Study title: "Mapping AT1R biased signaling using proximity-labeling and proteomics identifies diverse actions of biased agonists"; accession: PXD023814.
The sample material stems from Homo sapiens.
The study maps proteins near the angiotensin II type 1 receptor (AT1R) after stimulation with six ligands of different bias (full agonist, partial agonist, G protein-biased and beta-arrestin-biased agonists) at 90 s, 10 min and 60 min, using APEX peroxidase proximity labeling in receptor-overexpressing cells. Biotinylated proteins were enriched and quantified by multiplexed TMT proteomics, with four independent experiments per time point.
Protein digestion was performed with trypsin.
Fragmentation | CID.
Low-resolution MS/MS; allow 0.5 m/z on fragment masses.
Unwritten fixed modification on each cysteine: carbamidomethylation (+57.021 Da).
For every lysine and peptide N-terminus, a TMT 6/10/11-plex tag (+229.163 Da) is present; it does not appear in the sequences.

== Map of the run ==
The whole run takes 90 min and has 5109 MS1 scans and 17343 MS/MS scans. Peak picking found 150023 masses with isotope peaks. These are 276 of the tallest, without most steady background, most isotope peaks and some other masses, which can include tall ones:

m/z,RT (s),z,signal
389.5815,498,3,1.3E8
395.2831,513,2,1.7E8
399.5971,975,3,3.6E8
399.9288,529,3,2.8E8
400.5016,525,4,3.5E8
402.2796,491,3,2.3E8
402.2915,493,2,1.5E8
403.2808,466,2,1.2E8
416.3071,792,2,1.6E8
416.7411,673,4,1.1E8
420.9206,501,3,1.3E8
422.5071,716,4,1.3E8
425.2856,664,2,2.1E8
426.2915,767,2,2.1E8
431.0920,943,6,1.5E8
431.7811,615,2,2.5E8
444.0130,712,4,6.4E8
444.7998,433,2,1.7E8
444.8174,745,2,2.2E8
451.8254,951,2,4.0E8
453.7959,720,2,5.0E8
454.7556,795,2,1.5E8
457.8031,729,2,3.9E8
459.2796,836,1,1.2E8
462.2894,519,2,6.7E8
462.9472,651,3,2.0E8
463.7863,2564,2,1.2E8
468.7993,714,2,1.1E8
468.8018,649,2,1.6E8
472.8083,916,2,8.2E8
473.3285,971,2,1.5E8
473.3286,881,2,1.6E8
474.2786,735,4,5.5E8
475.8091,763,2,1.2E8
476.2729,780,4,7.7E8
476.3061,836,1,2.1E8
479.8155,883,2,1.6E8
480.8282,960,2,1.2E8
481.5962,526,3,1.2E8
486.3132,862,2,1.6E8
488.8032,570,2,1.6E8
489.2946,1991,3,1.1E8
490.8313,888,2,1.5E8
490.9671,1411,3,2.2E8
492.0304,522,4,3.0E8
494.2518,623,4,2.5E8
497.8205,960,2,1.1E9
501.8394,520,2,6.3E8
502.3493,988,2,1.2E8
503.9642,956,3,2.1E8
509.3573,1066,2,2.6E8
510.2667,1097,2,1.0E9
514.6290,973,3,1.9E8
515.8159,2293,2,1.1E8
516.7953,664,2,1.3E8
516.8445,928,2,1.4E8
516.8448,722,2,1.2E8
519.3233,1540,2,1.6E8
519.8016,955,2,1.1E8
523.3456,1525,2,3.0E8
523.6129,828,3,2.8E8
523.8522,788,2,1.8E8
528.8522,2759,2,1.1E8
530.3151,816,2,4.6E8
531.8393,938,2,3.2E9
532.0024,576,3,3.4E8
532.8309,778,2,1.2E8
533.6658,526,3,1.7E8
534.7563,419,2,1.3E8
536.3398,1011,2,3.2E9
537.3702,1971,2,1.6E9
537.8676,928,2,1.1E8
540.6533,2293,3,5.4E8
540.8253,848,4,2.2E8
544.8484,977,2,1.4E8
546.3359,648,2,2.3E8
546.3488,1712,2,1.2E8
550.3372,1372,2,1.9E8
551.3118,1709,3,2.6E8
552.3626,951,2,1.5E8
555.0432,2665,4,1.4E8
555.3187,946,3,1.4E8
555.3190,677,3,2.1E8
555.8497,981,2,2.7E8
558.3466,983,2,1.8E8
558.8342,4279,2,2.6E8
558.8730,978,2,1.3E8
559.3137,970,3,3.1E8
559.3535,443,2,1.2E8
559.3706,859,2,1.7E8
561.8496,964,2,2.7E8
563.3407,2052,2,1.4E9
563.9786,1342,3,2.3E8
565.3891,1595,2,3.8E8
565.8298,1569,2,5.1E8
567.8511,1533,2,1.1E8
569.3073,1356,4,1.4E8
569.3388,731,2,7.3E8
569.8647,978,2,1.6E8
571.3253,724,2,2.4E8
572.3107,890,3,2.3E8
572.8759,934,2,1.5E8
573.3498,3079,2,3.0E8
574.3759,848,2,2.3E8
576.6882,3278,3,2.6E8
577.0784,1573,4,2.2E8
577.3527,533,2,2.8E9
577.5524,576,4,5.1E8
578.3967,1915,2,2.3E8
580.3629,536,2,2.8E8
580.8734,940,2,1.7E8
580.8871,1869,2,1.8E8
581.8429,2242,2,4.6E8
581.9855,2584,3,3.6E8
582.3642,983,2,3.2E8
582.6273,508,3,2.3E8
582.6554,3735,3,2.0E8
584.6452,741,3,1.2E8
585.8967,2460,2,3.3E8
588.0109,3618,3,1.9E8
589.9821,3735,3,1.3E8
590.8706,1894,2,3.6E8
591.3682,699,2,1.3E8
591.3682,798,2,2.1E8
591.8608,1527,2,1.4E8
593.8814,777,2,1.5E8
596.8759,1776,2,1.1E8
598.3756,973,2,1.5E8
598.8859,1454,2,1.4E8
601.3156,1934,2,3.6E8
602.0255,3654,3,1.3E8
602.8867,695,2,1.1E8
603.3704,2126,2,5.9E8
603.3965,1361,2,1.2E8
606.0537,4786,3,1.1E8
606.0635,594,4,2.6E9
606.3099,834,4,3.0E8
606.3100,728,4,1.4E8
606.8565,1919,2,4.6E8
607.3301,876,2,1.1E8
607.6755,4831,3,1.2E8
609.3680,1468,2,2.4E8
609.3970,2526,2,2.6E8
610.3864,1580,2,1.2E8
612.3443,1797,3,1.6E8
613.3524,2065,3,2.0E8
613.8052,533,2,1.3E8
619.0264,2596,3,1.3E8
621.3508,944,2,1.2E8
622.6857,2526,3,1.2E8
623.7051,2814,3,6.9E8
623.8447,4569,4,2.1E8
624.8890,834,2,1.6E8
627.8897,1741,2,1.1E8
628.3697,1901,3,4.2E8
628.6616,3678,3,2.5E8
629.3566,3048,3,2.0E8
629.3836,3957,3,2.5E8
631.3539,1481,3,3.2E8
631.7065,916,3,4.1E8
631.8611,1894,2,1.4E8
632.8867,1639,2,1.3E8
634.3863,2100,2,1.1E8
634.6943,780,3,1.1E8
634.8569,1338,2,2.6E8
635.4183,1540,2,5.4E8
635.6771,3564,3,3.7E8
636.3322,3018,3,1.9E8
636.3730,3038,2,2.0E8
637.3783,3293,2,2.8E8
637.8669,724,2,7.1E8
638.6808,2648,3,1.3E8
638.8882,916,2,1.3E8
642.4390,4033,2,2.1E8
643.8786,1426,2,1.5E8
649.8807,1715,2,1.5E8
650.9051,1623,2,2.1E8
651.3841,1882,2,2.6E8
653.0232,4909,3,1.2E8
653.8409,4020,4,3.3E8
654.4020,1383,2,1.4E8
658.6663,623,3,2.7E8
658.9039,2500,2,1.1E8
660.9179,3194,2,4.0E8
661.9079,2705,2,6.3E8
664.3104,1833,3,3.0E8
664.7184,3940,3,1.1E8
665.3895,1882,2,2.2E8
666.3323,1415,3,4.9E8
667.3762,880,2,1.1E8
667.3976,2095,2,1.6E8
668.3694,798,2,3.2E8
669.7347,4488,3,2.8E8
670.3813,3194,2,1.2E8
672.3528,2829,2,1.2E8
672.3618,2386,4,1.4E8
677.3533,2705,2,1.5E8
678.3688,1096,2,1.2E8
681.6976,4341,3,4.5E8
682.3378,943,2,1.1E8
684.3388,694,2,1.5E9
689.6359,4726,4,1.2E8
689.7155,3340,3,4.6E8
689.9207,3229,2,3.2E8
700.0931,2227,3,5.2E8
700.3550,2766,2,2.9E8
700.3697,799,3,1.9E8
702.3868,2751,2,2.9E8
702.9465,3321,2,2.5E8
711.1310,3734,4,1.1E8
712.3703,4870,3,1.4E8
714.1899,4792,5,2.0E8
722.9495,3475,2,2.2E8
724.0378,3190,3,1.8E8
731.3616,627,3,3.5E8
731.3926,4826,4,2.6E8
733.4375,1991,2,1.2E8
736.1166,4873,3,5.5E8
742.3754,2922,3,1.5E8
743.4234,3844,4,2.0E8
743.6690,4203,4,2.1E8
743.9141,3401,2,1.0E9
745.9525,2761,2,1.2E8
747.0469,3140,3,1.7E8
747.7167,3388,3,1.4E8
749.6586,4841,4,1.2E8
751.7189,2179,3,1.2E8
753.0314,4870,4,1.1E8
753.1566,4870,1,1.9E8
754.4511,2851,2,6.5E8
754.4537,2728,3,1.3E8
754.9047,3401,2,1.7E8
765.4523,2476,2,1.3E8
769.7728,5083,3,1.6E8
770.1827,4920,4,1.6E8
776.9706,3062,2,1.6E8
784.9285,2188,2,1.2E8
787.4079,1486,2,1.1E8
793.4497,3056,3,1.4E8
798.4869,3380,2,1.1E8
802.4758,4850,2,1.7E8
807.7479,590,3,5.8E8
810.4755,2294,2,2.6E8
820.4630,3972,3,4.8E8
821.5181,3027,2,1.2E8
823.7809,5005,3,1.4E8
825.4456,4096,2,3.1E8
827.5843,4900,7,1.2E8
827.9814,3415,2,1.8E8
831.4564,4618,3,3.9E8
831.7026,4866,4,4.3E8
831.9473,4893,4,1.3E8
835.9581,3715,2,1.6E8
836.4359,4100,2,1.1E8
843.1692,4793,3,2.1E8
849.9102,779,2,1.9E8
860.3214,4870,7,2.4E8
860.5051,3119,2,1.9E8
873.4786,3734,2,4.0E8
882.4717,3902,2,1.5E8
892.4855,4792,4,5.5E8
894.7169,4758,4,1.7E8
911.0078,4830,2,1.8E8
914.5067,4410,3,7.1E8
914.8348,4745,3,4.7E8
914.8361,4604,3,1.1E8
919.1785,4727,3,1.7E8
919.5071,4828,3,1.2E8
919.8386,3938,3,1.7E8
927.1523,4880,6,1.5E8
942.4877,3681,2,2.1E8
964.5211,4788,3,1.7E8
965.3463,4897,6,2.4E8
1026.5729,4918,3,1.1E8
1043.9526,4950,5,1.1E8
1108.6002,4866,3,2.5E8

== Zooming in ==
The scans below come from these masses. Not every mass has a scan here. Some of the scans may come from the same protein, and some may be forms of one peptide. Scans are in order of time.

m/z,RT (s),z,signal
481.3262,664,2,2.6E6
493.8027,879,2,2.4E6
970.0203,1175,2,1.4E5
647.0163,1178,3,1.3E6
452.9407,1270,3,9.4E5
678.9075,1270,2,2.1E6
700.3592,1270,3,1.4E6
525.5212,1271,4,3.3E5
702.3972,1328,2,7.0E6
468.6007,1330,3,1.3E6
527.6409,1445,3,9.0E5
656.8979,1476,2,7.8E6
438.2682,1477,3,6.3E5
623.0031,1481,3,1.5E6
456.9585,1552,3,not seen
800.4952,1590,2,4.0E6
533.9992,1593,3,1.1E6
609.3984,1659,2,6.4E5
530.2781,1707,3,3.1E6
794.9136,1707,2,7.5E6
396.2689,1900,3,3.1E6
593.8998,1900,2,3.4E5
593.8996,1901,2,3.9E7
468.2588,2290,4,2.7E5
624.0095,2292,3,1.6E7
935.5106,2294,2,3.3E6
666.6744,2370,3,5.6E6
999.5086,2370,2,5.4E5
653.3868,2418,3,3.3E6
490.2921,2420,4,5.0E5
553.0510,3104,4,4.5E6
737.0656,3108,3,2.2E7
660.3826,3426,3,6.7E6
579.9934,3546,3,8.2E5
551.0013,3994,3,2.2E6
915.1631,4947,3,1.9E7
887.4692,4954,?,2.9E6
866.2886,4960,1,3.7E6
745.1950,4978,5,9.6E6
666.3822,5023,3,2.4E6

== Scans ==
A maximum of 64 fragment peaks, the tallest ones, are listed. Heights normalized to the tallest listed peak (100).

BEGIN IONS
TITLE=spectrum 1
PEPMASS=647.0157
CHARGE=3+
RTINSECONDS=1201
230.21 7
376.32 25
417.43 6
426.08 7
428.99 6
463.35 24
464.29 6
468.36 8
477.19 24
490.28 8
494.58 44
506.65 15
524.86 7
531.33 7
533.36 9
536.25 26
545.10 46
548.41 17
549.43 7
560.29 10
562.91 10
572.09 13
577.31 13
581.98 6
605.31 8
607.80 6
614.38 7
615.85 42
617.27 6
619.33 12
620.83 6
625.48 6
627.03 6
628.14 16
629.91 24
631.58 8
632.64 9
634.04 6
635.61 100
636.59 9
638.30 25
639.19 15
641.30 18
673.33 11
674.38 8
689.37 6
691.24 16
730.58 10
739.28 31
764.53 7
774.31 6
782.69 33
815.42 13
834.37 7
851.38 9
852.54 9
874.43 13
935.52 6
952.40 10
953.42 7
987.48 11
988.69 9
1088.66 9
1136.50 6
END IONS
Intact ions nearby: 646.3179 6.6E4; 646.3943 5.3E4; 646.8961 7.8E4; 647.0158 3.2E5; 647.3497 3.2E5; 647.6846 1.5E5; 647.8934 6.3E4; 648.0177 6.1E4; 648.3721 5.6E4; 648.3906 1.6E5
Fragment matches: 376.32 y1 +K, 463.35 y2 +S, 577.31 y3 +N, 691.24 y4 +N, 851.38 y5 +C, 426.08 y5^2, 952.40 y6 +T, 533.36 y7^2 +L, 634.04 y9^2 +SN, 560.29 b4, 874.43 b7 +LSN, 987.48 b8 +L, 494.58 b8^2, 1088.66 b9 +T, 545.10 b9^2, 739.28 b12^2 +CNN, 782.69 b13^2 +S, 834.37 y5-17, 615.85 b10-18^2, 673.33 b5 or y4-18, 641.30 p-18^3, 464.29 y2 isotope, 953.42 y6 isotope
Proposed sequence: ATGTLSNLTCNNSK (near certain, 99%)

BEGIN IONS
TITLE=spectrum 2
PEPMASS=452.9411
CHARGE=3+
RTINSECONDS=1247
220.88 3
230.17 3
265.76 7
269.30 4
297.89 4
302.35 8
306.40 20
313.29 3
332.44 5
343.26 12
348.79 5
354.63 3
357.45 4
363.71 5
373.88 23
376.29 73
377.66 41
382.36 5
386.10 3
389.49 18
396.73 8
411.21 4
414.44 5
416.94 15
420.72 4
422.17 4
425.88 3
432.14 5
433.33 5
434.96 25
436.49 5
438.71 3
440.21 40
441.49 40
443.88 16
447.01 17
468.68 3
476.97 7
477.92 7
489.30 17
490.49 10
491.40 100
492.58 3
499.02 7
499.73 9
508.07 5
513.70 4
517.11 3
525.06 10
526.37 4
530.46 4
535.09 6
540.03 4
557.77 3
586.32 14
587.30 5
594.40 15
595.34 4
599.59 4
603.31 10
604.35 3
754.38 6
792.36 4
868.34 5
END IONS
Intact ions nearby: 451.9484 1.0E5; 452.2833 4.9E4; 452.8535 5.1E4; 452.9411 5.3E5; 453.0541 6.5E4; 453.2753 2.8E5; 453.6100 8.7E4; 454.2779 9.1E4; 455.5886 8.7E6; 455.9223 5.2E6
Fragment matches: 376.29 y1 +K, 489.30 y2 +L, 603.31 y3 +N, 302.35 y3^2, 382.36 y4^2 +C, 343.26 b1 +I, 440.21 b2 +P, 594.40 b4 +PG, 754.38 b5 +C, 377.66 b5^2, 868.34 b6 +N, 434.96 b6^2, 491.40 b7^2 +L, 586.32 y3-17, 447.01 p-18^3, 587.30 y3-17 isotope, 595.34 b4 isotope, 604.35 y3 isotope
Proposed sequence: IPPGCNLK (near certain, 99%)

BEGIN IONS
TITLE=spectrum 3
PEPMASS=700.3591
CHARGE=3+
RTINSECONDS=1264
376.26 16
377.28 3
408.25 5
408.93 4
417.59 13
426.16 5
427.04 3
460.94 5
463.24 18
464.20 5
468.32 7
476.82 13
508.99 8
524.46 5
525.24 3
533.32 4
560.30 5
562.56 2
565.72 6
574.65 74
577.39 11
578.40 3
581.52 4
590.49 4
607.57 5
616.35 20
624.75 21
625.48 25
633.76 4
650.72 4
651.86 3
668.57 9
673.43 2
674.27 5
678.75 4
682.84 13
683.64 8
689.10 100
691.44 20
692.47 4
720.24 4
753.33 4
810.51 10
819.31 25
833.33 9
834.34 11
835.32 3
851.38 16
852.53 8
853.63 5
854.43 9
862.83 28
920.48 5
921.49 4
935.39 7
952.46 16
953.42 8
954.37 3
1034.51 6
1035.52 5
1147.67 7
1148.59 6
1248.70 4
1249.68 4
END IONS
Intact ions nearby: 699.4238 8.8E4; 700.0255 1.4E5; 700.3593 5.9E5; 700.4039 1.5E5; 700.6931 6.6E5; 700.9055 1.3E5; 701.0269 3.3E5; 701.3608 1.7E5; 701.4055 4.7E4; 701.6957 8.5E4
Relative to scan 1, this peptide measures about 160.03 Da heavier. Shared peaks include that scan's y2, y3, y4, y5, y5^2, y6, y7^2 and y9^2. Moved by the same mass, divided by the ion's charge: that scan's b4 to 720.24 (b5 here), b7 to 1034.51 (b8 here), b8 to 1147.67 (b9 here), b8^2 to 574.65 (b9^2 here), b9 to 1248.70 (b10 here).
Fragment matches: 376.26 y1 +K, 463.24 y2 +S, 577.39 y3 +N, 691.44 y4 +N, 851.38 y5 +C, 426.16 y5^2, 952.46 y6 +T, 476.82 y6^2, 533.32 y7^2 +L, 590.49 y8^2 +N, 633.76 y9^2 +S, 720.24 b5, 833.33 b6 +L, 920.48 b7 +S, 1034.51 b8 +N, 1147.67 b9 +L, 574.65 b9^2, 1248.70 b10 +T, 862.83 b14^2, 560.30 y3-17, 673.43 y4-18, 834.34 y5-17, 935.39 y6-17, 508.99 b8-18^2, 624.75 b10^2 or y9-18^2, 377.28 y1 isotope, 464.20 y2 isotope, 578.40 y3 isotope, 692.47 y4 isotope, 835.32 y5-17 isotope, 852.53 y5 isotope, 921.49 b7 isotope, 953.42 y6 isotope, 1035.52 b8 isotope, 1148.59 b9 isotope
Proposed sequence: CATGTLSNLTCNNSK (near certain, 99%)

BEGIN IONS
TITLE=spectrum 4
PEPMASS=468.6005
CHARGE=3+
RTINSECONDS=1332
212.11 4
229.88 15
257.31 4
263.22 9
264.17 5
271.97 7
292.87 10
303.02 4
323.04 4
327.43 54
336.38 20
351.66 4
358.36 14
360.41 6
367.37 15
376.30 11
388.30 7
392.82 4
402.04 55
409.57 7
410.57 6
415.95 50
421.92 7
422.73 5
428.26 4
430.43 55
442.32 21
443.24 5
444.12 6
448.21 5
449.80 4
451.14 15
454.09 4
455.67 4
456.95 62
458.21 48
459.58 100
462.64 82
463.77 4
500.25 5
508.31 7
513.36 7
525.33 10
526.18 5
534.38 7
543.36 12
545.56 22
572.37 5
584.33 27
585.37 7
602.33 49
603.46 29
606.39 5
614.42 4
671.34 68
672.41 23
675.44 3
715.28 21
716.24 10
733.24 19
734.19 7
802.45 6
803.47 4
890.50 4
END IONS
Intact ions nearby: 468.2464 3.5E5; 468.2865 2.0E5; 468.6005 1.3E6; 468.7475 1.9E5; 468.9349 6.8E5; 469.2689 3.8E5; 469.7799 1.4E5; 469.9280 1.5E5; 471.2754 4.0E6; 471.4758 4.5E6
Fragment matches: 458.21 y4, 229.88 y4^2, 602.33 y6 +GS, 733.24 y7 +M, 367.37 y7^2, 442.32 b2 +VL, 543.36 b3 +T, 671.34 b4 +Q, 336.38 b4^2, 802.45 b5 +M, 402.04 b5^2, 430.43 b6^2 +G, 584.33 y6-18, 292.87 y6-18^2, 358.36 y7-18^2, 525.33 b3-18, 462.64 p-18^3, 443.24 b2 isotope, 585.37 y6-18 isotope, 672.41 b4 isotope, 734.19 y7 isotope, 803.47 b5 isotope
Proposed sequence: VLTQMGSPSVR (near certain, 99%)

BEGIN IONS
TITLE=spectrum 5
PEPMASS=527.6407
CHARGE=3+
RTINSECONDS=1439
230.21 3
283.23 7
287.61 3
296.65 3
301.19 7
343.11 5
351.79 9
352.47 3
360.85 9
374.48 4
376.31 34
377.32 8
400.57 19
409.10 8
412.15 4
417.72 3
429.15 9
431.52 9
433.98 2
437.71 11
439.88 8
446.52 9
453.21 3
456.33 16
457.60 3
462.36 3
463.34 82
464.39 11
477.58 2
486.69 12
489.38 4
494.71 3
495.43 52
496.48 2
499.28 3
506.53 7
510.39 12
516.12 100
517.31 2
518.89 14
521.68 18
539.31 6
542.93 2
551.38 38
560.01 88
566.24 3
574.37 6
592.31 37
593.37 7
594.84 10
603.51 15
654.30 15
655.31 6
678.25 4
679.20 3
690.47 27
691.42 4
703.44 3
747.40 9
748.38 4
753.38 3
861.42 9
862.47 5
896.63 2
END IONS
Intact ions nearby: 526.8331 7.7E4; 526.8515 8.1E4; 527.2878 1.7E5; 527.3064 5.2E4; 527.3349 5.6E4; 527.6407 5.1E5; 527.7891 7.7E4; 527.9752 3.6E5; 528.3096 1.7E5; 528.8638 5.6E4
Fragment matches: 376.31 y1 +K, 463.34 y2 +S, 592.31 y3 +E, 296.65 y3^2, 360.85 y4^2 +Q, 417.72 y5^2 +N, 446.52 y6^2 +G, 456.33 b2 +LL, 690.47 b4 +AY, 747.40 b5 +G, 861.42 b6 +N, 431.52 b6^2, 495.43 b7^2 +Q, 560.01 b8^2 +E, 603.51 b9^2 +S, 574.37 y3-18, 518.89 y7-18^2, 499.28 a3, 437.71 y6-17^2 or y6-18^2, 521.68 p-18^3, 377.32 y1 isotope, 464.39 y2 isotope, 593.37 y3 isotope, 691.42 b4 isotope, 748.38 b5 isotope, 862.47 b6 isotope
Proposed sequence: LLAYGNQESK (toss-up, 50%); else ILAYGNQESK (toss-up, 50%)

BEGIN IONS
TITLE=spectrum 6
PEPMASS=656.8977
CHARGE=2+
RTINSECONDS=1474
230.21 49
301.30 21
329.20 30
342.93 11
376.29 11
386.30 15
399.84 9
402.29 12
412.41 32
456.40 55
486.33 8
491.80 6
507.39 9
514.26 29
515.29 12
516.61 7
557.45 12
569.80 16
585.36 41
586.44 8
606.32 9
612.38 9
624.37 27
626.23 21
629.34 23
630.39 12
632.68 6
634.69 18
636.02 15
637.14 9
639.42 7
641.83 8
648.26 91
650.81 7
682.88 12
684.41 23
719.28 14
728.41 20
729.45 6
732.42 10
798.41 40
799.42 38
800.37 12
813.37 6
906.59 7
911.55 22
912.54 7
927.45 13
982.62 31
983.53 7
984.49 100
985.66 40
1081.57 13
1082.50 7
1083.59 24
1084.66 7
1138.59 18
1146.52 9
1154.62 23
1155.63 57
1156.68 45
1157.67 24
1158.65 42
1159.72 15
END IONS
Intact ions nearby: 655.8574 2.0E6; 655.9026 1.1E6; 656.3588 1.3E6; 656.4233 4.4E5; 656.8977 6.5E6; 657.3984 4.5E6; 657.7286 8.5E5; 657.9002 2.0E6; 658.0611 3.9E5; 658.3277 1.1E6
Fragment matches: 402.29 y4, 515.29 y5 +L, 629.34 y6 +N, 728.41 y7 +V, 799.42 y8 +A, 927.45 y9 +Q, 984.49 y10 +G, 329.20 b1 +V, 386.30 b2 +G, 514.26 b3 +Q, 585.36 b4 +A, 684.41 b5 +V, 798.41 b6 +N, 911.55 b7 +L, 982.62 b8 +A, 1081.57 b9 +V, 1138.59 b10 +G, 301.30 a1, 486.33 a3, 648.26 p-18^2, 586.44 b4 isotope, 630.39 y6 isotope, 729.45 y7 isotope, 800.37 y8 isotope, 912.54 b7 isotope, 983.53 b8 isotope, 985.66 y10 isotope, 1082.50 b9 isotope
Proposed sequence: VGQAVNLAVGR (near certain, 99%)

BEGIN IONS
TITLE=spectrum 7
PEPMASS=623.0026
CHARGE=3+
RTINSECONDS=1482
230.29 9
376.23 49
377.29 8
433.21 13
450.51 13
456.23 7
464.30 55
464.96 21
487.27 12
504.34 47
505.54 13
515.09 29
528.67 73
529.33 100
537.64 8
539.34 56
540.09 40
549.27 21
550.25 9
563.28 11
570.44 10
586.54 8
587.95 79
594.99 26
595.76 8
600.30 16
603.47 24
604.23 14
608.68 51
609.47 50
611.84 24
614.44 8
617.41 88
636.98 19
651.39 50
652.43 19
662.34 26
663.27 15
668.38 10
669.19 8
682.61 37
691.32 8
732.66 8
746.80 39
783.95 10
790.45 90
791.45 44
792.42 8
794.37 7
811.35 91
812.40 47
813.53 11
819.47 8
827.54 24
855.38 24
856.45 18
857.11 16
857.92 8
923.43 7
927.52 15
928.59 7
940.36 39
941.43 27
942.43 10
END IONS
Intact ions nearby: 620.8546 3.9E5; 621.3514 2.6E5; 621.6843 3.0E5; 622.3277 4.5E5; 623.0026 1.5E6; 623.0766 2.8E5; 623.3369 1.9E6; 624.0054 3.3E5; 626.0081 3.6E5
Fragment matches: 376.23 y1 +K, 504.34 y2 +Q, 651.39 y3 +F, 811.35 y4 +C, 940.36 y5 +E, 539.34 y6^2 +H, 603.47 y7^2 +Q, 783.95 y10^2 +TFI, 549.27 b3 +ATF, 662.34 b4 +I, 790.45 b5 +Q, 927.52 b6 +H, 464.30 b6^2, 528.67 b7^2 +E, 608.68 b8^2 +C, 682.61 b9^2 +F, 746.80 b10^2 +Q, 487.27 y2-17, 794.37 y4-17, 923.43 y5-17, 377.29 y1 isotope, 550.25 b3 isotope, 652.43 y3 isotope, 791.45 b5 isotope, 812.40 y4 isotope, 928.59 b6 isotope, 941.43 y5 isotope
Proposed sequence: ATFIQHECFQK (near certain, 99%)

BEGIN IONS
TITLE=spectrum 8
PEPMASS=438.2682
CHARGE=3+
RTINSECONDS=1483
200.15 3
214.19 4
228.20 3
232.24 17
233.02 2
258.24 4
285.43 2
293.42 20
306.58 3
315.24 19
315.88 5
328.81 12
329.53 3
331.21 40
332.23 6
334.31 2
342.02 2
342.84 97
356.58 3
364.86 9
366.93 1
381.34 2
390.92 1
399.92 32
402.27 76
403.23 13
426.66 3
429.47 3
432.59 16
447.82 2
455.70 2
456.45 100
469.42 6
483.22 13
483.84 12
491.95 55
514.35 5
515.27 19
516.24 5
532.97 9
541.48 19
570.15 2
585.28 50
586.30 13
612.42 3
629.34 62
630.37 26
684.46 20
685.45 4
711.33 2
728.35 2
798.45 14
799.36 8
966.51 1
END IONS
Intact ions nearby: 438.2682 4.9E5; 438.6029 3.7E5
Same neutral mass as scan 6, in a different charge state and at about the same time. The peaks in common include scan 6's b3, b4, b5, b6, y4, y5, y6 and y7.
Fragment matches: 232.24 y2 +GR, 331.21 y3 +V, 402.27 y4 +A, 515.27 y5 +L, 258.24 y5^2, 629.34 y6 +N, 315.24 y6^2, 728.35 y7 +V, 364.86 y7^2, 514.35 b3 +VGQ, 585.28 b4 +A, 293.42 b4^2, 684.46 b5 +V, 342.84 b5^2, 798.45 b6 +N, 399.92 b6^2, 456.45 b7^2 +L, 491.95 b8^2 +A, 541.48 b9^2 +V, 214.19 y2-18, 612.42 y6-17, 432.59 p-18^3, 403.23 y4 isotope, 516.24 y5 isotope, 586.30 b4 isotope, 630.37 y6 isotope, 685.45 b5 isotope
Proposed sequence: VGQAVNLAVGR (near certain, 99%)

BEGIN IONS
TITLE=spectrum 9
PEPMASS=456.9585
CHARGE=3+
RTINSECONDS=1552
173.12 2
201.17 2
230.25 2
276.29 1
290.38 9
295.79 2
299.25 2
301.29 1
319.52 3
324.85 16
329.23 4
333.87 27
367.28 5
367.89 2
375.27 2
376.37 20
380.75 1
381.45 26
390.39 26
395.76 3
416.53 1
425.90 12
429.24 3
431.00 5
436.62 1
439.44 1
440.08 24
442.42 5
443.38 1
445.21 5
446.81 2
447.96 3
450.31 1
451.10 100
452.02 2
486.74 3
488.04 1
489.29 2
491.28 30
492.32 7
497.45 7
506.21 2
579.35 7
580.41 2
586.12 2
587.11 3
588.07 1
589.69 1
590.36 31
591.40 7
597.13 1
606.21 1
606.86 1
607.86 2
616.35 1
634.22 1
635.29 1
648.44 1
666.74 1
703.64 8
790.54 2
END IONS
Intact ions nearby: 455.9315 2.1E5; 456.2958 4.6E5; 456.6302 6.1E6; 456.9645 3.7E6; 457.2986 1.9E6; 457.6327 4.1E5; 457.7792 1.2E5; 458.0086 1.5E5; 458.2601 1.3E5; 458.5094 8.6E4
Fragment matches: 376.37 y1 +K, 491.28 y2 +D, 590.36 y3 +V, 395.76 y5^2 +SL, 329.23 b1 +V, 442.42 b2 +L, 579.35 b3 +H, 290.38 b3^2, 333.87 b4^2 +S, 390.39 b5^2 +L, 440.08 b6^2 +V, 497.45 b7^2 +D, 324.85 b4-18^2, 381.45 b5-18^2, 451.10 p-18^3, 443.38 b2 isotope, 492.32 y2 isotope, 580.41 b3 isotope, 591.40 y3 isotope
Proposed sequence: VLHSLVDK (near certain, 99%)

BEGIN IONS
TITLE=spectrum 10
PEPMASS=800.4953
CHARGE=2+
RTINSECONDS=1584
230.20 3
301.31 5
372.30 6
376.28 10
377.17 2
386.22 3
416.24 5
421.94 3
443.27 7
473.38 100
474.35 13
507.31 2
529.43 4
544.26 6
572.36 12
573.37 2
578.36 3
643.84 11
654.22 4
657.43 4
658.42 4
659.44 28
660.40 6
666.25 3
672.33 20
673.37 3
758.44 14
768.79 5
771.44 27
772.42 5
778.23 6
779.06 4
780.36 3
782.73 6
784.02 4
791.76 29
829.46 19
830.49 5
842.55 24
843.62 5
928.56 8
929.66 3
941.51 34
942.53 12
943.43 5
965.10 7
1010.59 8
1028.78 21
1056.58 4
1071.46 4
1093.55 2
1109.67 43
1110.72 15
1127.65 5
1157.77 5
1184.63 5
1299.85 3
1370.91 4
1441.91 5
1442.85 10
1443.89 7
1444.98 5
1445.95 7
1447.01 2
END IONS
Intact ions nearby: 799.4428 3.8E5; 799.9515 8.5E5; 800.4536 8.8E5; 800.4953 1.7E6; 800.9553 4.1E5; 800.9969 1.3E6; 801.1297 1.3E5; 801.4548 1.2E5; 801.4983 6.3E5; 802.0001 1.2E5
Fragment matches: 376.28 y1 +K, 473.38 y2 +P, 544.26 y3 +A, 657.43 y4 +I, 1184.63 y10, 416.24 b2 +SV, 529.43 b3 +I, 1056.58 b9, 1127.65 b10 +A, 1109.67 b10-18, 791.76 p-18^2, 377.17 y1 isotope, 474.35 y2 isotope
Proposed sequence: SVINASAAIAPK (near certain, 99%)

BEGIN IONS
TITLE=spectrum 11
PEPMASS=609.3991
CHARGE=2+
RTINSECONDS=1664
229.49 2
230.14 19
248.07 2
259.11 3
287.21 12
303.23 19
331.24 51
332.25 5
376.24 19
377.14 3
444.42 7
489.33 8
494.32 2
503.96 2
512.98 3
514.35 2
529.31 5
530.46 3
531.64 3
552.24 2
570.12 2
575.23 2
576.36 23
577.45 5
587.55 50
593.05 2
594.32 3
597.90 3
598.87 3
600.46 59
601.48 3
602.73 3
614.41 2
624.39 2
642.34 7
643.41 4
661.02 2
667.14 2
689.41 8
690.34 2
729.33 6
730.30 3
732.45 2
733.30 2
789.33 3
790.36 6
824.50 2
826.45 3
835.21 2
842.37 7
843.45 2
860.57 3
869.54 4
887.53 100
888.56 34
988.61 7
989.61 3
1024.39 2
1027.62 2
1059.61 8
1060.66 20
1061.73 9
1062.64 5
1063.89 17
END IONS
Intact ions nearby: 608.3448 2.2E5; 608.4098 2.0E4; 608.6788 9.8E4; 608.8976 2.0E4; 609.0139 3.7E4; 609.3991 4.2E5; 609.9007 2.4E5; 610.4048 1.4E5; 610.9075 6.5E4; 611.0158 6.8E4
Fragment matches: 376.24 y1 +K, 489.33 y2 +L, 576.36 y3 +S, 689.41 y4 +I, 887.53 y6 +PT, 331.24 b1 +T, 529.31 b3 +PT, 642.34 b4 +I, 729.33 b5 +S, 869.54 y6-18, 624.39 b4-18, 824.50 b6-18, 303.23 a1, 614.41 a4, 600.46 p-18^2, 377.14 y1 isotope, 577.45 y3 isotope, 643.41 b4 isotope, 690.34 y4 isotope, 730.30 b5 isotope, 888.56 y6 isotope
Proposed sequence: TPTISLK (toss-up, 45%); else TPTLSLK (toss-up, 45%)

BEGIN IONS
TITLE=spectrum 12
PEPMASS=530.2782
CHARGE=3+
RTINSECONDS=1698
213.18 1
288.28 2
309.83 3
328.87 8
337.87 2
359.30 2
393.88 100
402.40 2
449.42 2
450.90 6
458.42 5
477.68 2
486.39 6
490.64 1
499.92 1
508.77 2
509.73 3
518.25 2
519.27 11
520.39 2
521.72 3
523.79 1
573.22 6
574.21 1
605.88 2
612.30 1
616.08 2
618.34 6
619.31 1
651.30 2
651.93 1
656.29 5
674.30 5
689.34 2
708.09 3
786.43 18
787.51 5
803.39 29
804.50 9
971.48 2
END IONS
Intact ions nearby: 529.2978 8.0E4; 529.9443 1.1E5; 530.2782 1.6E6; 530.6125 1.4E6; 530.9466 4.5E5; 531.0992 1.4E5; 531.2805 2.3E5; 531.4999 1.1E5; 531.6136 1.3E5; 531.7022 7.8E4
Fragment matches: 359.30 y3 +ALR, 519.27 y4 +C, 618.34 y5 +V, 309.83 y5^2, 689.34 y6 +A, 786.43 y7 +P, 393.88 y7^2, 458.42 y8^2 +E, 573.22 b3 +DDI, 674.30 b4 +T, 803.39 b5 +E, 450.90 b6^2 +P, 971.48 b7 +A, 486.39 b7^2, 708.09 b11^2, 656.29 b4-18, 520.39 y4 isotope, 574.21 b3 isotope, 619.31 y5 isotope, 787.51 y7 isotope, 804.50 b5 isotope
Proposed sequence: DDITEPAVCALR (near certain, 99%)

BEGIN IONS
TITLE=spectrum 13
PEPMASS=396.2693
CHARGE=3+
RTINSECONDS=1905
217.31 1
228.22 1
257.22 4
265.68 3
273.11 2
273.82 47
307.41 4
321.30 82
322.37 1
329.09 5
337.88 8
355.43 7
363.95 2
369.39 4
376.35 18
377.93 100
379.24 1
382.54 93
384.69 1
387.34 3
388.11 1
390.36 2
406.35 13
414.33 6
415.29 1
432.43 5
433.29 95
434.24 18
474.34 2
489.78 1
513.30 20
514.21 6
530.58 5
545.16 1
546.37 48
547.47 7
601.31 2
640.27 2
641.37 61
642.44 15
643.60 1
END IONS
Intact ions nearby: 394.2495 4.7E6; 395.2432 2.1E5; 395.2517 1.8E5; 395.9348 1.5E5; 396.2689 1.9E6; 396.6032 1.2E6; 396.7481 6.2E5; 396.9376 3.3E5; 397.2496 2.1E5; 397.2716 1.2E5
Fragment matches: 376.35 y1 +K, 433.29 y2 +G, 546.37 y3 +I, 273.82 y3^2, 337.88 y4^2 +Q, 387.34 y5^2 +V, 414.33 b2 +LA, 513.30 b3 +V, 641.37 b4 +Q, 321.30 b4^2, 377.93 b5^2 +I, 406.35 b6^2 +G, 434.24 y2 isotope, 514.21 b3 isotope, 547.47 y3 isotope, 642.44 b4 isotope
Proposed sequence: LAVQIGK (near certain, 99%)

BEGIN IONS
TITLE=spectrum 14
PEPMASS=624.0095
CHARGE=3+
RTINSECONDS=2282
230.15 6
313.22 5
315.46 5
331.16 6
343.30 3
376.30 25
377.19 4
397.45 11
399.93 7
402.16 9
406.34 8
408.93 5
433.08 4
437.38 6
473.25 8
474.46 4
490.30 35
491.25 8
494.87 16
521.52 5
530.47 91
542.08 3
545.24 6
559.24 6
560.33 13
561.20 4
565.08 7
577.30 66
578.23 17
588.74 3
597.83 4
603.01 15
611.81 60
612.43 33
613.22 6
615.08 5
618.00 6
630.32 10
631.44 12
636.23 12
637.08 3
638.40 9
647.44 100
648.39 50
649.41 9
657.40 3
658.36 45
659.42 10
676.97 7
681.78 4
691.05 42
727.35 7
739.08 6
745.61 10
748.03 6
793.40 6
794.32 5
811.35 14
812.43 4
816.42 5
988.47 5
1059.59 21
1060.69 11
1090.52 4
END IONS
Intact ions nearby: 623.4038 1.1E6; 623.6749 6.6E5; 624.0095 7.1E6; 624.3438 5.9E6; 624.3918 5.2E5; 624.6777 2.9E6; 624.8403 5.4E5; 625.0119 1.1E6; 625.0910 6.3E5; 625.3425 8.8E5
Fragment matches: 376.30 y1 +K, 490.30 y2 +N, 577.30 y3 +S, 648.39 y4 +A, 811.35 y5 +Y, 406.34 y5^2, 343.30 b1 +I, 545.24 b3 +MA, 658.36 b4 +I, 816.42 b6 +SA, 437.38 b7^2 +G, 988.47 b8 +D, 494.87 b8^2, 1059.59 b9 +A, 530.47 b9^2, 611.81 b10^2 +Y, 647.44 b11^2 +A, 691.05 b12^2 +S, 748.03 b13^2 +N, 473.25 y2-17, 559.24 y3-18, 560.33 y3-17, 630.32 y4-18, 631.44 y4-17, 793.40 y5-18, 727.35 b5-18, 603.01 b10-18^2, 638.40 b11-18^2, 377.19 y1 isotope, 491.25 y2 isotope, 561.20 y3-17 isotope, 578.23 y3 isotope, 649.41 y4 isotope, 659.42 b4 isotope, 812.43 y5 isotope, 1060.69 b9 isotope
Proposed sequence: IMAISAGDAYASNK (near certain, 99%)

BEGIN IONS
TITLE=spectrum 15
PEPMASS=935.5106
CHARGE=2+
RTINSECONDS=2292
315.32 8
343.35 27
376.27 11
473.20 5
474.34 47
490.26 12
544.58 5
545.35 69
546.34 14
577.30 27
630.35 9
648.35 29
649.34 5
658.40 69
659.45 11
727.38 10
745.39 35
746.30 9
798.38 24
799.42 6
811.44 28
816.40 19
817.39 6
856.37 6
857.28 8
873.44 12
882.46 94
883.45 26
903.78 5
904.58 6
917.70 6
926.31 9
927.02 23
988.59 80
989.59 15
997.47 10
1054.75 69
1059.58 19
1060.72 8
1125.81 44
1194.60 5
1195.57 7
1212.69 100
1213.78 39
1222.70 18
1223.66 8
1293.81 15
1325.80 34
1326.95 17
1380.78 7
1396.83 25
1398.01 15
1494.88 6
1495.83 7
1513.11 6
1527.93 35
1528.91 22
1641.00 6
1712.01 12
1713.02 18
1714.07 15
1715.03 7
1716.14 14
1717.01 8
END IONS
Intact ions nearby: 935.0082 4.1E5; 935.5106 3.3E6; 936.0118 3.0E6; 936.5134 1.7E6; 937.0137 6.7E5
The same neutral mass as scan 14, at another charge and at about the same time. The peaks in common include scan 14's b6, b8, b9, y1, y2, y3, y4 and y5.
Fragment matches: 376.27 y1 +K, 490.26 y2 +N, 577.30 y3 +S, 648.35 y4 +A, 811.44 y5 +Y, 882.46 y6 +A, 997.47 y7 +D, 1054.75 y8 +G, 1125.81 y9 +A, 1212.69 y10 +S, 1325.80 y11 +I, 1396.83 y12 +A, 1527.93 y13 +M, 343.35 b1 +I, 474.34 b2 +M, 545.35 b3 +A, 658.40 b4 +I, 745.39 b5 +S, 816.40 b6 +A, 873.44 b7 +G, 988.59 b8 +D, 1059.58 b9 +A, 1222.70 b10 +Y, 1293.81 b11 +A, 1380.78 b12 +S, 1494.88 b13 +N, 473.20 y2-17, 1195.57 y10-17, 727.38 b5-18, 798.38 b6-18, 315.32 a1, 630.35 y4-18 or a4, 926.31 p-18^2, 546.34 b3 isotope, 649.34 y4 isotope, 659.45 b4 isotope, 746.30 b5 isotope, 799.42 b6-18 isotope, 817.39 b6 isotope, 883.45 y6 isotope, 989.59 b8 isotope, 1060.72 b9 isotope, 1213.78 y10 isotope, 1223.66 b10 isotope, 1326.95 y11 isotope, 1398.01 y12 isotope, 1495.83 b13 isotope, 1528.91 y13 isotope
Proposed sequence: IMAISAGDAYASNK (near certain, 99%)

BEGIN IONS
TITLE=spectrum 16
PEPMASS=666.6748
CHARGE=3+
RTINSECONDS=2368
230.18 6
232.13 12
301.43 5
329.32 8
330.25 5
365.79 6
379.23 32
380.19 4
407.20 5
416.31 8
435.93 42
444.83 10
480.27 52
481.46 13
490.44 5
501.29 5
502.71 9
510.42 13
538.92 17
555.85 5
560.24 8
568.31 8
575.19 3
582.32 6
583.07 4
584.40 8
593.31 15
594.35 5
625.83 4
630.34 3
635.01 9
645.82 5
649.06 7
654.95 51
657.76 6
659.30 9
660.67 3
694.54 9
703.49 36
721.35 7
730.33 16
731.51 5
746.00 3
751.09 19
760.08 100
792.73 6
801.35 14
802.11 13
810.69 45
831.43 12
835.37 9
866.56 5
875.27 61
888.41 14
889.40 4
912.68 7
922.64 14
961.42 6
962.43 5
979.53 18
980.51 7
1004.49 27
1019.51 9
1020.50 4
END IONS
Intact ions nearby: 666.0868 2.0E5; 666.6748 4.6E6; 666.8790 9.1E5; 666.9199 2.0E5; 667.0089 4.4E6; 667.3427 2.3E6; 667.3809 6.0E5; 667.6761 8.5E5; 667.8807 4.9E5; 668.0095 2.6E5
Fragment matches: 232.13 y2 +GR, 379.23 y3 +F, 480.27 y4 +T, 593.31 y5 +I, 721.35 y6 +Q, 835.37 y7 +N, 979.53 y9 +GS, 490.44 y9^2, 555.85 y10^2 +M, 584.40 y11^2 +G, 635.01 y12^2 +T, 560.24 b3 +MAQ, 659.30 b4 +V, 730.33 b5 +A, 831.43 b6 +T, 888.41 b7 +G, 444.83 b7^2, 1019.51 b8 +M, 510.42 b8^2, 538.92 b9^2 +G, 582.32 b10^2 +S, 703.49 b12^2 +NQ, 760.08 b13^2 +I, 810.69 b14^2 +T, 625.83 y12-18^2, 501.29 b8-18^2, 630.34 b11-18^2, 694.54 b12-18^2, 751.09 b13-18^2, 801.35 b14-18^2, 875.27 b15-18^2, 380.19 y3 isotope, 481.46 y4 isotope, 594.35 y5 isotope, 731.51 b5 isotope, 889.40 b7 isotope, 980.51 y9 isotope, 1020.50 b8 isotope
Proposed sequence: MAQVATGMGSNQITFGR (near certain, 99%)

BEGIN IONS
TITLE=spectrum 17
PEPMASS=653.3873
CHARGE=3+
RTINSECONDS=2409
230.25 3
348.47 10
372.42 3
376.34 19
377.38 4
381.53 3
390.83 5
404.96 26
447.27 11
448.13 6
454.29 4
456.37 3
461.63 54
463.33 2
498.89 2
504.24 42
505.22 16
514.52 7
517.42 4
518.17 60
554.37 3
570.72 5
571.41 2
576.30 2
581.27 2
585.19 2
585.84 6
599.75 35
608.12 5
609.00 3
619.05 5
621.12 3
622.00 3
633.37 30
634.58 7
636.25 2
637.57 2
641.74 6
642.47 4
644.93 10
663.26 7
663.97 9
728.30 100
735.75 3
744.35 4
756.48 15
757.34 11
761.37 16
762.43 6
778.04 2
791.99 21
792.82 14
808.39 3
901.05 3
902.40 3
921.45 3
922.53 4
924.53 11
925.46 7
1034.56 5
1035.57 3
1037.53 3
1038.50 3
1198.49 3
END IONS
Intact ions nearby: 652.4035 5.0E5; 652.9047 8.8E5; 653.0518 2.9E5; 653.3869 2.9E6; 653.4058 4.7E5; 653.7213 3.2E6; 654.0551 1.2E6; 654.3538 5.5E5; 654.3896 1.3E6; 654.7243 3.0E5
Fragment matches: 376.34 y1 +K, 447.27 y2 +A, 504.24 y3 +G, 633.37 y4 +E, 761.37 y5 +Q, 924.53 y6 +Y, 1037.53 y7 +L, 581.27 b3 +TLH, 348.47 b4^2 +N, 808.39 b5 +L, 404.96 b5^2, 921.45 b6 +L, 461.63 b6^2, 1034.56 b7 +L, 518.17 b7^2, 599.75 b8^2 +Y, 728.30 b10^2 +QE, 756.48 b11^2 +G, 791.99 b12^2 +A, 744.35 y5-17, 377.38 y1 isotope, 505.22 y3 isotope, 762.43 y5 isotope, 925.46 y6 isotope, 1035.57 b7 isotope
Proposed sequence: TLHNLLLYQEGAK (near certain, 99%)

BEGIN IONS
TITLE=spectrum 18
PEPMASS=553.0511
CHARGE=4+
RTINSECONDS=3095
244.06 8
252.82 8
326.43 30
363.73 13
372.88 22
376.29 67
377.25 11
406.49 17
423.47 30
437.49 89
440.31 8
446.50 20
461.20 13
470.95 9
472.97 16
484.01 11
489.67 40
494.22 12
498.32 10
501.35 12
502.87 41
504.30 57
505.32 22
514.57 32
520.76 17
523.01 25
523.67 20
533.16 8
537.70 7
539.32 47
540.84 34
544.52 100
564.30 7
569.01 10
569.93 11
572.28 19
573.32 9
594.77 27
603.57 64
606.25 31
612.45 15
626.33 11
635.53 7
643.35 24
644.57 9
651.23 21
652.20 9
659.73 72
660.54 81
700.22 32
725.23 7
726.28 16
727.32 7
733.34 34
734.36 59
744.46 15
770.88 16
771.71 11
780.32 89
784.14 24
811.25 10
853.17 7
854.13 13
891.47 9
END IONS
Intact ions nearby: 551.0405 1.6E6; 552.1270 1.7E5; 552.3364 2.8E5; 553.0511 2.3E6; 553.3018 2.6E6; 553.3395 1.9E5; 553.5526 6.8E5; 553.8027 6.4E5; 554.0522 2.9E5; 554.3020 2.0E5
Against scan 7, the neutral mass is about 342.19 Da heavier. The peaks in common include that scan's y1, y2, y3, y4, y6^2, y7^2 and y10^2. Moved by the same mass, divided by the ion's charge: scan 7's b3 to 891.47 (b7 here), b6^2 to 635.53 (b10^2 here), b7^2 to 700.22 (b11^2 here).
Fragment matches: 376.29 y1 +K, 504.30 y2 +Q, 252.82 y2^2, 651.23 y3 +F, 326.43 y3^2, 811.25 y4 +C, 406.49 y4^2, 470.95 y5^2 +E, 539.32 y6^2 +H, 603.57 y7^2 +Q, 659.73 y8^2 +I, 440.31 y8^3, 733.34 y9^2 +F, 784.14 y10^2 +T, 501.35 b3 +ISA, 572.28 b4 +A, 643.35 b5 +A, 744.46 b6 +T, 891.47 b7 +F, 446.50 b7^2, 502.87 b8^2 +I, 635.53 b10^2 +QH, 700.22 b11^2 +E, 780.32 b12^2 +C, 437.49 b7-18^2, 377.25 y1 isotope, 505.32 y2 isotope, 573.32 b4 isotope, 652.20 y3 isotope
Proposed sequence: ISAAATFIQHECFQK (near certain, 99%)

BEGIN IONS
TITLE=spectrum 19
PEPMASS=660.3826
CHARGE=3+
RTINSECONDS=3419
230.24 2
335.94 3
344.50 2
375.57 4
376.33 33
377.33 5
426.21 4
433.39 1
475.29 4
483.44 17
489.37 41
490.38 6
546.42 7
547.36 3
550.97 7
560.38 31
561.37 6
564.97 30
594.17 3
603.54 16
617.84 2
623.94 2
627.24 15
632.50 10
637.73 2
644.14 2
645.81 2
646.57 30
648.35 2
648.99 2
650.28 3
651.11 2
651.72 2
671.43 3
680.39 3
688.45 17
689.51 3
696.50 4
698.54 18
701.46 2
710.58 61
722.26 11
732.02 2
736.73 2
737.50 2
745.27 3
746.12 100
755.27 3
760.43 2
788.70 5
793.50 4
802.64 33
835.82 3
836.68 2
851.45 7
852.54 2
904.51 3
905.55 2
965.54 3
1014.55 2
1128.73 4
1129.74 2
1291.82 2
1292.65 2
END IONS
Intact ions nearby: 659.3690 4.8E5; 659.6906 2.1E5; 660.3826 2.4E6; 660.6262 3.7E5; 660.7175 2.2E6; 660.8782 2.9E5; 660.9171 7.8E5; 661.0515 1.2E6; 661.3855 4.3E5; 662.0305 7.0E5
Fragment matches: 376.33 y1 +K, 489.37 y2 +I, 560.38 y3 +A, 688.45 y4 +Q, 851.45 y5 +Y, 1014.55 y6 +Y, 650.28 y9^2 +LGD, 680.39 b4, 793.50 b5 +L, 965.54 b7 +GD, 483.44 b7^2, 1128.73 b8 +Y, 564.97 b8^2, 1291.82 b9 +Y, 646.57 b9^2, 710.58 b10^2 +Q, 746.12 b11^2 +A, 802.64 b12^2 +I, 671.43 y4-17, 701.46 b10-18^2, 377.33 y1 isotope, 490.38 y2 isotope, 561.37 y3 isotope, 689.51 y4 isotope, 852.54 y5 isotope, 1292.65 b9 isotope
Proposed sequence: LHSLLGDYYQAIK (near certain, 99%)

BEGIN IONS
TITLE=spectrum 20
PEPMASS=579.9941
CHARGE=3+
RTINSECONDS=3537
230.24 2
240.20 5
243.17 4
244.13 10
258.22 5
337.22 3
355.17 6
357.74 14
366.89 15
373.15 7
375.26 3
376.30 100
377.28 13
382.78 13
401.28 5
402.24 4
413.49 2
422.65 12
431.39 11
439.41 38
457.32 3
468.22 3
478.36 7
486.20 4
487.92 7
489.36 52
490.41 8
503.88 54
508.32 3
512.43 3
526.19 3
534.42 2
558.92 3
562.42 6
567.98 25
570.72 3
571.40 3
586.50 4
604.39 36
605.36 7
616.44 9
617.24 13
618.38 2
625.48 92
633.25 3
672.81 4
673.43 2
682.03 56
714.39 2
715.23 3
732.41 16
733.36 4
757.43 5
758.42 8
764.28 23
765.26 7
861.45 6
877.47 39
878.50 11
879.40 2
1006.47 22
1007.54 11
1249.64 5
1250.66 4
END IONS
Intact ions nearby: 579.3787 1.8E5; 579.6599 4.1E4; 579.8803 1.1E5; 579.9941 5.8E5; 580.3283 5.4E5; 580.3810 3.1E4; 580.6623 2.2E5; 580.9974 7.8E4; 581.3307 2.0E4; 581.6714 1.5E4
Fragment matches: 376.30 y1 +K, 489.36 y2 +L, 604.39 y3 +D, 732.41 y4 +Q, 366.89 y4^2, 861.45 y5 +E, 431.39 y5^2, 487.92 y6^2 +L, 457.32 b2 +LN, 617.24 b3 +C, 764.28 b4 +F, 382.78 b4^2, 877.47 b5 +L, 439.41 b5^2, 1006.47 b6 +E, 503.88 b6^2, 567.98 b7^2 +Q, 1249.64 b8 +D, 625.48 b8^2, 682.03 b9^2 +L, 714.39 y4-18, 616.44 b8-18^2, 672.81 b9-18^2, 422.65 y5-17^2 or y5-18^2, 377.28 y1 isotope, 490.41 y2 isotope, 605.36 y3 isotope, 618.38 b3 isotope, 733.36 y4 isotope, 765.26 b4 isotope, 878.50 b5 isotope, 1007.54 b6 isotope, 1250.66 b8 isotope
Proposed sequence: LNCFLEQDLK (near certain, 99%)

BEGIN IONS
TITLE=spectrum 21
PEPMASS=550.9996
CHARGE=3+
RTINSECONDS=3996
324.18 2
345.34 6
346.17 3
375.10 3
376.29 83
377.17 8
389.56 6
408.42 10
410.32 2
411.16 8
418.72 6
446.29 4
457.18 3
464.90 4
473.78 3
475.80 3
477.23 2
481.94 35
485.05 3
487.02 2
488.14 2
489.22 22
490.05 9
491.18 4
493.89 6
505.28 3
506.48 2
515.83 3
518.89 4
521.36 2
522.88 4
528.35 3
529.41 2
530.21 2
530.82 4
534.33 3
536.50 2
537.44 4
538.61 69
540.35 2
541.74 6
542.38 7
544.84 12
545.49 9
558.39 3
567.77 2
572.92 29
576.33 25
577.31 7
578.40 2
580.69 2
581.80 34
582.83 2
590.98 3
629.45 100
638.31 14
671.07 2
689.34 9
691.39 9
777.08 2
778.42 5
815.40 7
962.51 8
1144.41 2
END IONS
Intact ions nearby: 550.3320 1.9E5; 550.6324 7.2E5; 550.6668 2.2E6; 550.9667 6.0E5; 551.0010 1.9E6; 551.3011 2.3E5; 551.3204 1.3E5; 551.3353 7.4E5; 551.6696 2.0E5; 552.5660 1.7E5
Fragment matches: 376.29 y1 +K, 576.33 y3 +SL, 689.34 y4 +L, 418.72 y5^2 +F, 567.77 y8^2 +LNA, 815.40 b6, 408.42 b6^2, 962.51 b7 +F, 481.94 b7^2, 538.61 b8^2 +L, 581.80 b9^2 +S, 638.31 b10^2 +L, 558.39 y3-18, 572.92 b9-18^2, 629.45 b10-18^2, 489.22 y2 or a3, 377.17 y1 isotope, 577.31 y3 isotope
Proposed sequence: TGELNAFLSLK (near certain, 99%)

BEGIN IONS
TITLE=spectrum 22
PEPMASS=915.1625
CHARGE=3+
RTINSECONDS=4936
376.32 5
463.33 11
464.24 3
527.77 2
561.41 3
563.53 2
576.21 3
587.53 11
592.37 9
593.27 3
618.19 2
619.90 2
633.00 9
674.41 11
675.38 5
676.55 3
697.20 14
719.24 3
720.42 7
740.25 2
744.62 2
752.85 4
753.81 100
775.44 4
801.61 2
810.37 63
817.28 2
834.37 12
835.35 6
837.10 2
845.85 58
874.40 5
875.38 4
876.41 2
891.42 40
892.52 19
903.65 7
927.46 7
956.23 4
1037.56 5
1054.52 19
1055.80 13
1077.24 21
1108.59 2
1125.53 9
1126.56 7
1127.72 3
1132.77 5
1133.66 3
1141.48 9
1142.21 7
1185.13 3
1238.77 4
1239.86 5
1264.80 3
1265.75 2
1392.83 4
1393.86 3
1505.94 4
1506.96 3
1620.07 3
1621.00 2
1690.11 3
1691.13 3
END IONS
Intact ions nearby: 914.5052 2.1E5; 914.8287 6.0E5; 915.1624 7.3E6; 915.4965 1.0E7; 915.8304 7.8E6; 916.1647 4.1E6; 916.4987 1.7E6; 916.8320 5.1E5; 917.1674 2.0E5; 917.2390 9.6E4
Fragment matches: 376.32 y1 +K, 463.33 y2 +S, 592.37 y3 +E, 720.42 y4 +Q, 834.37 y5 +N, 891.42 y6 +G, 1054.52 y7 +Y, 527.77 y7^2, 1125.53 y8 +A, 1238.77 y9 +L, 619.90 y9^2, 561.41 b3 +FLA, 674.41 b4 +I, 775.44 b5 +T, 1264.80 b9, 633.00 b9^2, 1392.83 b10 +Q, 697.20 b10^2, 1505.94 b11 +L, 753.81 b11^2, 810.37 b12^2 +L, 845.85 b13^2 +A, 1141.48 b18^2, 874.40 y6-17, 1037.56 y7-17, 1108.59 y8-17, 464.24 y2 isotope, 593.27 y3 isotope, 675.38 b4 isotope, 835.35 y5 isotope, 875.38 y6-17 isotope, 892.52 y6 isotope, 1126.56 y8 isotope, 1265.75 b9 isotope, 1393.86 b10 isotope, 1506.96 b11 isotope
Proposed sequence: FLAITTDCLQLLAYGNQESK (toss-up, 50%); else FLAITTDCLQILAYGNQESK (toss-up, 50%)

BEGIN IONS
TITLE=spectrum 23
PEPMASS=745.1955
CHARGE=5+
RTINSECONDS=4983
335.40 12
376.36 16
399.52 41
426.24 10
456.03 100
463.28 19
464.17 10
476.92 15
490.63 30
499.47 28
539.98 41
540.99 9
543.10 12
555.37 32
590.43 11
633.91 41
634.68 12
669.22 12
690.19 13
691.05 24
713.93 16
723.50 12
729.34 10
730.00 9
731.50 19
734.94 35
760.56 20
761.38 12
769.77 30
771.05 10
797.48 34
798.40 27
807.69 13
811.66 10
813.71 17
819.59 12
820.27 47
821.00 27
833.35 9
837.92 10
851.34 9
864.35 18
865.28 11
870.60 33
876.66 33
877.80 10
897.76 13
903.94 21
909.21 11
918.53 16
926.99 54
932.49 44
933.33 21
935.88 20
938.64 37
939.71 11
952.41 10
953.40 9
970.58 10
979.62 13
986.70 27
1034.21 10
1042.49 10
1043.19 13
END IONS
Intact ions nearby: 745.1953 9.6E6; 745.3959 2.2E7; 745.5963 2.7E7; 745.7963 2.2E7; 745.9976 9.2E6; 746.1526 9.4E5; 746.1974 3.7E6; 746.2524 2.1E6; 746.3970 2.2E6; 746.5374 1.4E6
Compared with scan 3, this peptide measures about 1622.89 Da heavier. Recurring here: scan 3's y1, y2, y5, y6, y8^2 and y9^2.
Fragment matches: 376.36 y1 +K, 463.28 y2 +S, 851.34 y5 +CNN, 952.41 y6 +T, 590.43 y8^2 +NL, 633.91 y9^2 +S, 935.88 y15^2, 555.37 b3 +ILV, 797.48 b5 +NQ, 926.99 b15^2, 833.35 y5-18, 979.62 b7-18, 1042.49 y17^2 or b17^2
Proposed sequence: ILVNQLSVDDVNVLTCATGTLSNLTCNNSK (near certain, 99%)

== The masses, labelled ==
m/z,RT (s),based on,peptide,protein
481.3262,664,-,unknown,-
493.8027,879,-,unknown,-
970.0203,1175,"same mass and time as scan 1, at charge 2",ATGTLSNLTCNNSK,JUP
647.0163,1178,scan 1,ATGTLSNLTCNNSK,JUP
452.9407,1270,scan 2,IPPGCNLK,SMAD2 (or a close relative)
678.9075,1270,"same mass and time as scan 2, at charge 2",IPPGCNLK,SMAD2 (or a close relative)
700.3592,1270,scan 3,CATGTLSNLTCNNSK,JUP
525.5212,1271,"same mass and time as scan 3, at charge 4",CATGTLSNLTCNNSK,JUP
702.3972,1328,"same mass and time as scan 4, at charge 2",VLTQMGSPSVR,SMAD2
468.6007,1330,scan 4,VLTQMGSPSVR,SMAD2
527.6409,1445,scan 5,LLAYGNQESK (I or L uncertain),JUP (or a close relative)
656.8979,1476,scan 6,VGQAVNLAVGR,CTNNAL1
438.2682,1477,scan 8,VGQAVNLAVGR,CTNNAL1
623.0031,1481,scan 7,ATFIQHECFQK,PKP2
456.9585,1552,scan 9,VLHSLVDK,EIF3L
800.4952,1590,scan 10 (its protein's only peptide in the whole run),SVINASAAIAPK,CYP4F2 (rests on one peptide)
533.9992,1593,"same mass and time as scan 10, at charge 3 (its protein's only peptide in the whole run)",SVINASAAIAPK,CYP4F2 (rests on one peptide)
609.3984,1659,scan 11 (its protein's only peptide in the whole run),TPTISLK (I or L uncertain),SRCAP (or a close relative) (rests on one peptide)
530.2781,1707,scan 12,DDITEPAVCALR,JUP
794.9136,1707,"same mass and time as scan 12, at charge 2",DDITEPAVCALR,JUP
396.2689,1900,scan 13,LAVQIGK,ATP2B1 (or a close relative)
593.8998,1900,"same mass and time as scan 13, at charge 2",LAVQIGK,ATP2B1 (or a close relative)
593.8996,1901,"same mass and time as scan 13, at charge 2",LAVQIGK,ATP2B1 (or a close relative)
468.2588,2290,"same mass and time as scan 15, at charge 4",IMAISAGDAYASNK,PKP2
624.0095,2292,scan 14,IMAISAGDAYASNK,PKP2
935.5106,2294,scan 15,IMAISAGDAYASNK,PKP2
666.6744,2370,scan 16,MAQVATGMGSNQITFGR,EPN2
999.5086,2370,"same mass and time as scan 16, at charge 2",MAQVATGMGSNQITFGR,EPN2
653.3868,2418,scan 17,TLHNLLLYQEGAK,JUP
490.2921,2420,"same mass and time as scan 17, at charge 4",TLHNLLLYQEGAK,JUP
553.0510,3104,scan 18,ISAAATFIQHECFQK,PKP2
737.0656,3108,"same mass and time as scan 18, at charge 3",ISAAATFIQHECFQK,PKP2
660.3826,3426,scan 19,LHSLLGDYYQAIK,EIF3L
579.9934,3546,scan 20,LNCFLEQDLK,KIF11
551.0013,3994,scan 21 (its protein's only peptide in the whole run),TGELNAFLSLK,SANBR (rests on one peptide)
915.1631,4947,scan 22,FLAITTDCLQLLAYGNQESK (I or L uncertain),JUP (or a close relative)
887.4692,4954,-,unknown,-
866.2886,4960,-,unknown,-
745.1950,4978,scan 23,ILVNQLSVDDVNVLTCATGTLSNLTCNNSK,JUP
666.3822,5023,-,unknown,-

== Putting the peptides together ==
- Scans 1, 3, 5, 12, 17, 22 and 23: 7 peptides of Junction plakoglobin (JUP, P14923). These scans cover residues 249-261, 284-303, 395-424 and 449-460 of its 745 residues. 2 of the peptides could also come from a close relative.
- Scans 2 and 4: 2 peptides of Mothers against decapentaplegic homolog 2 (SMAD2, Q15796). These scans cover residues 376-383 and 452-462 of its 467 residues. 1 of the peptides could also come from a close relative.
- Scans 7, 14, 15 and 18: 3 peptides of Plakophilin-2 (PKP2, Q99959). These scans cover residues 370-384 and 822-835 of its 881 residues.
- Scans 9 and 19: 2 peptides of Eukaryotic translation initiation factor 3 subunit L (EIF3L, Q9Y262). These scans cover residues 230-237 and 280-292 of its 564 residues.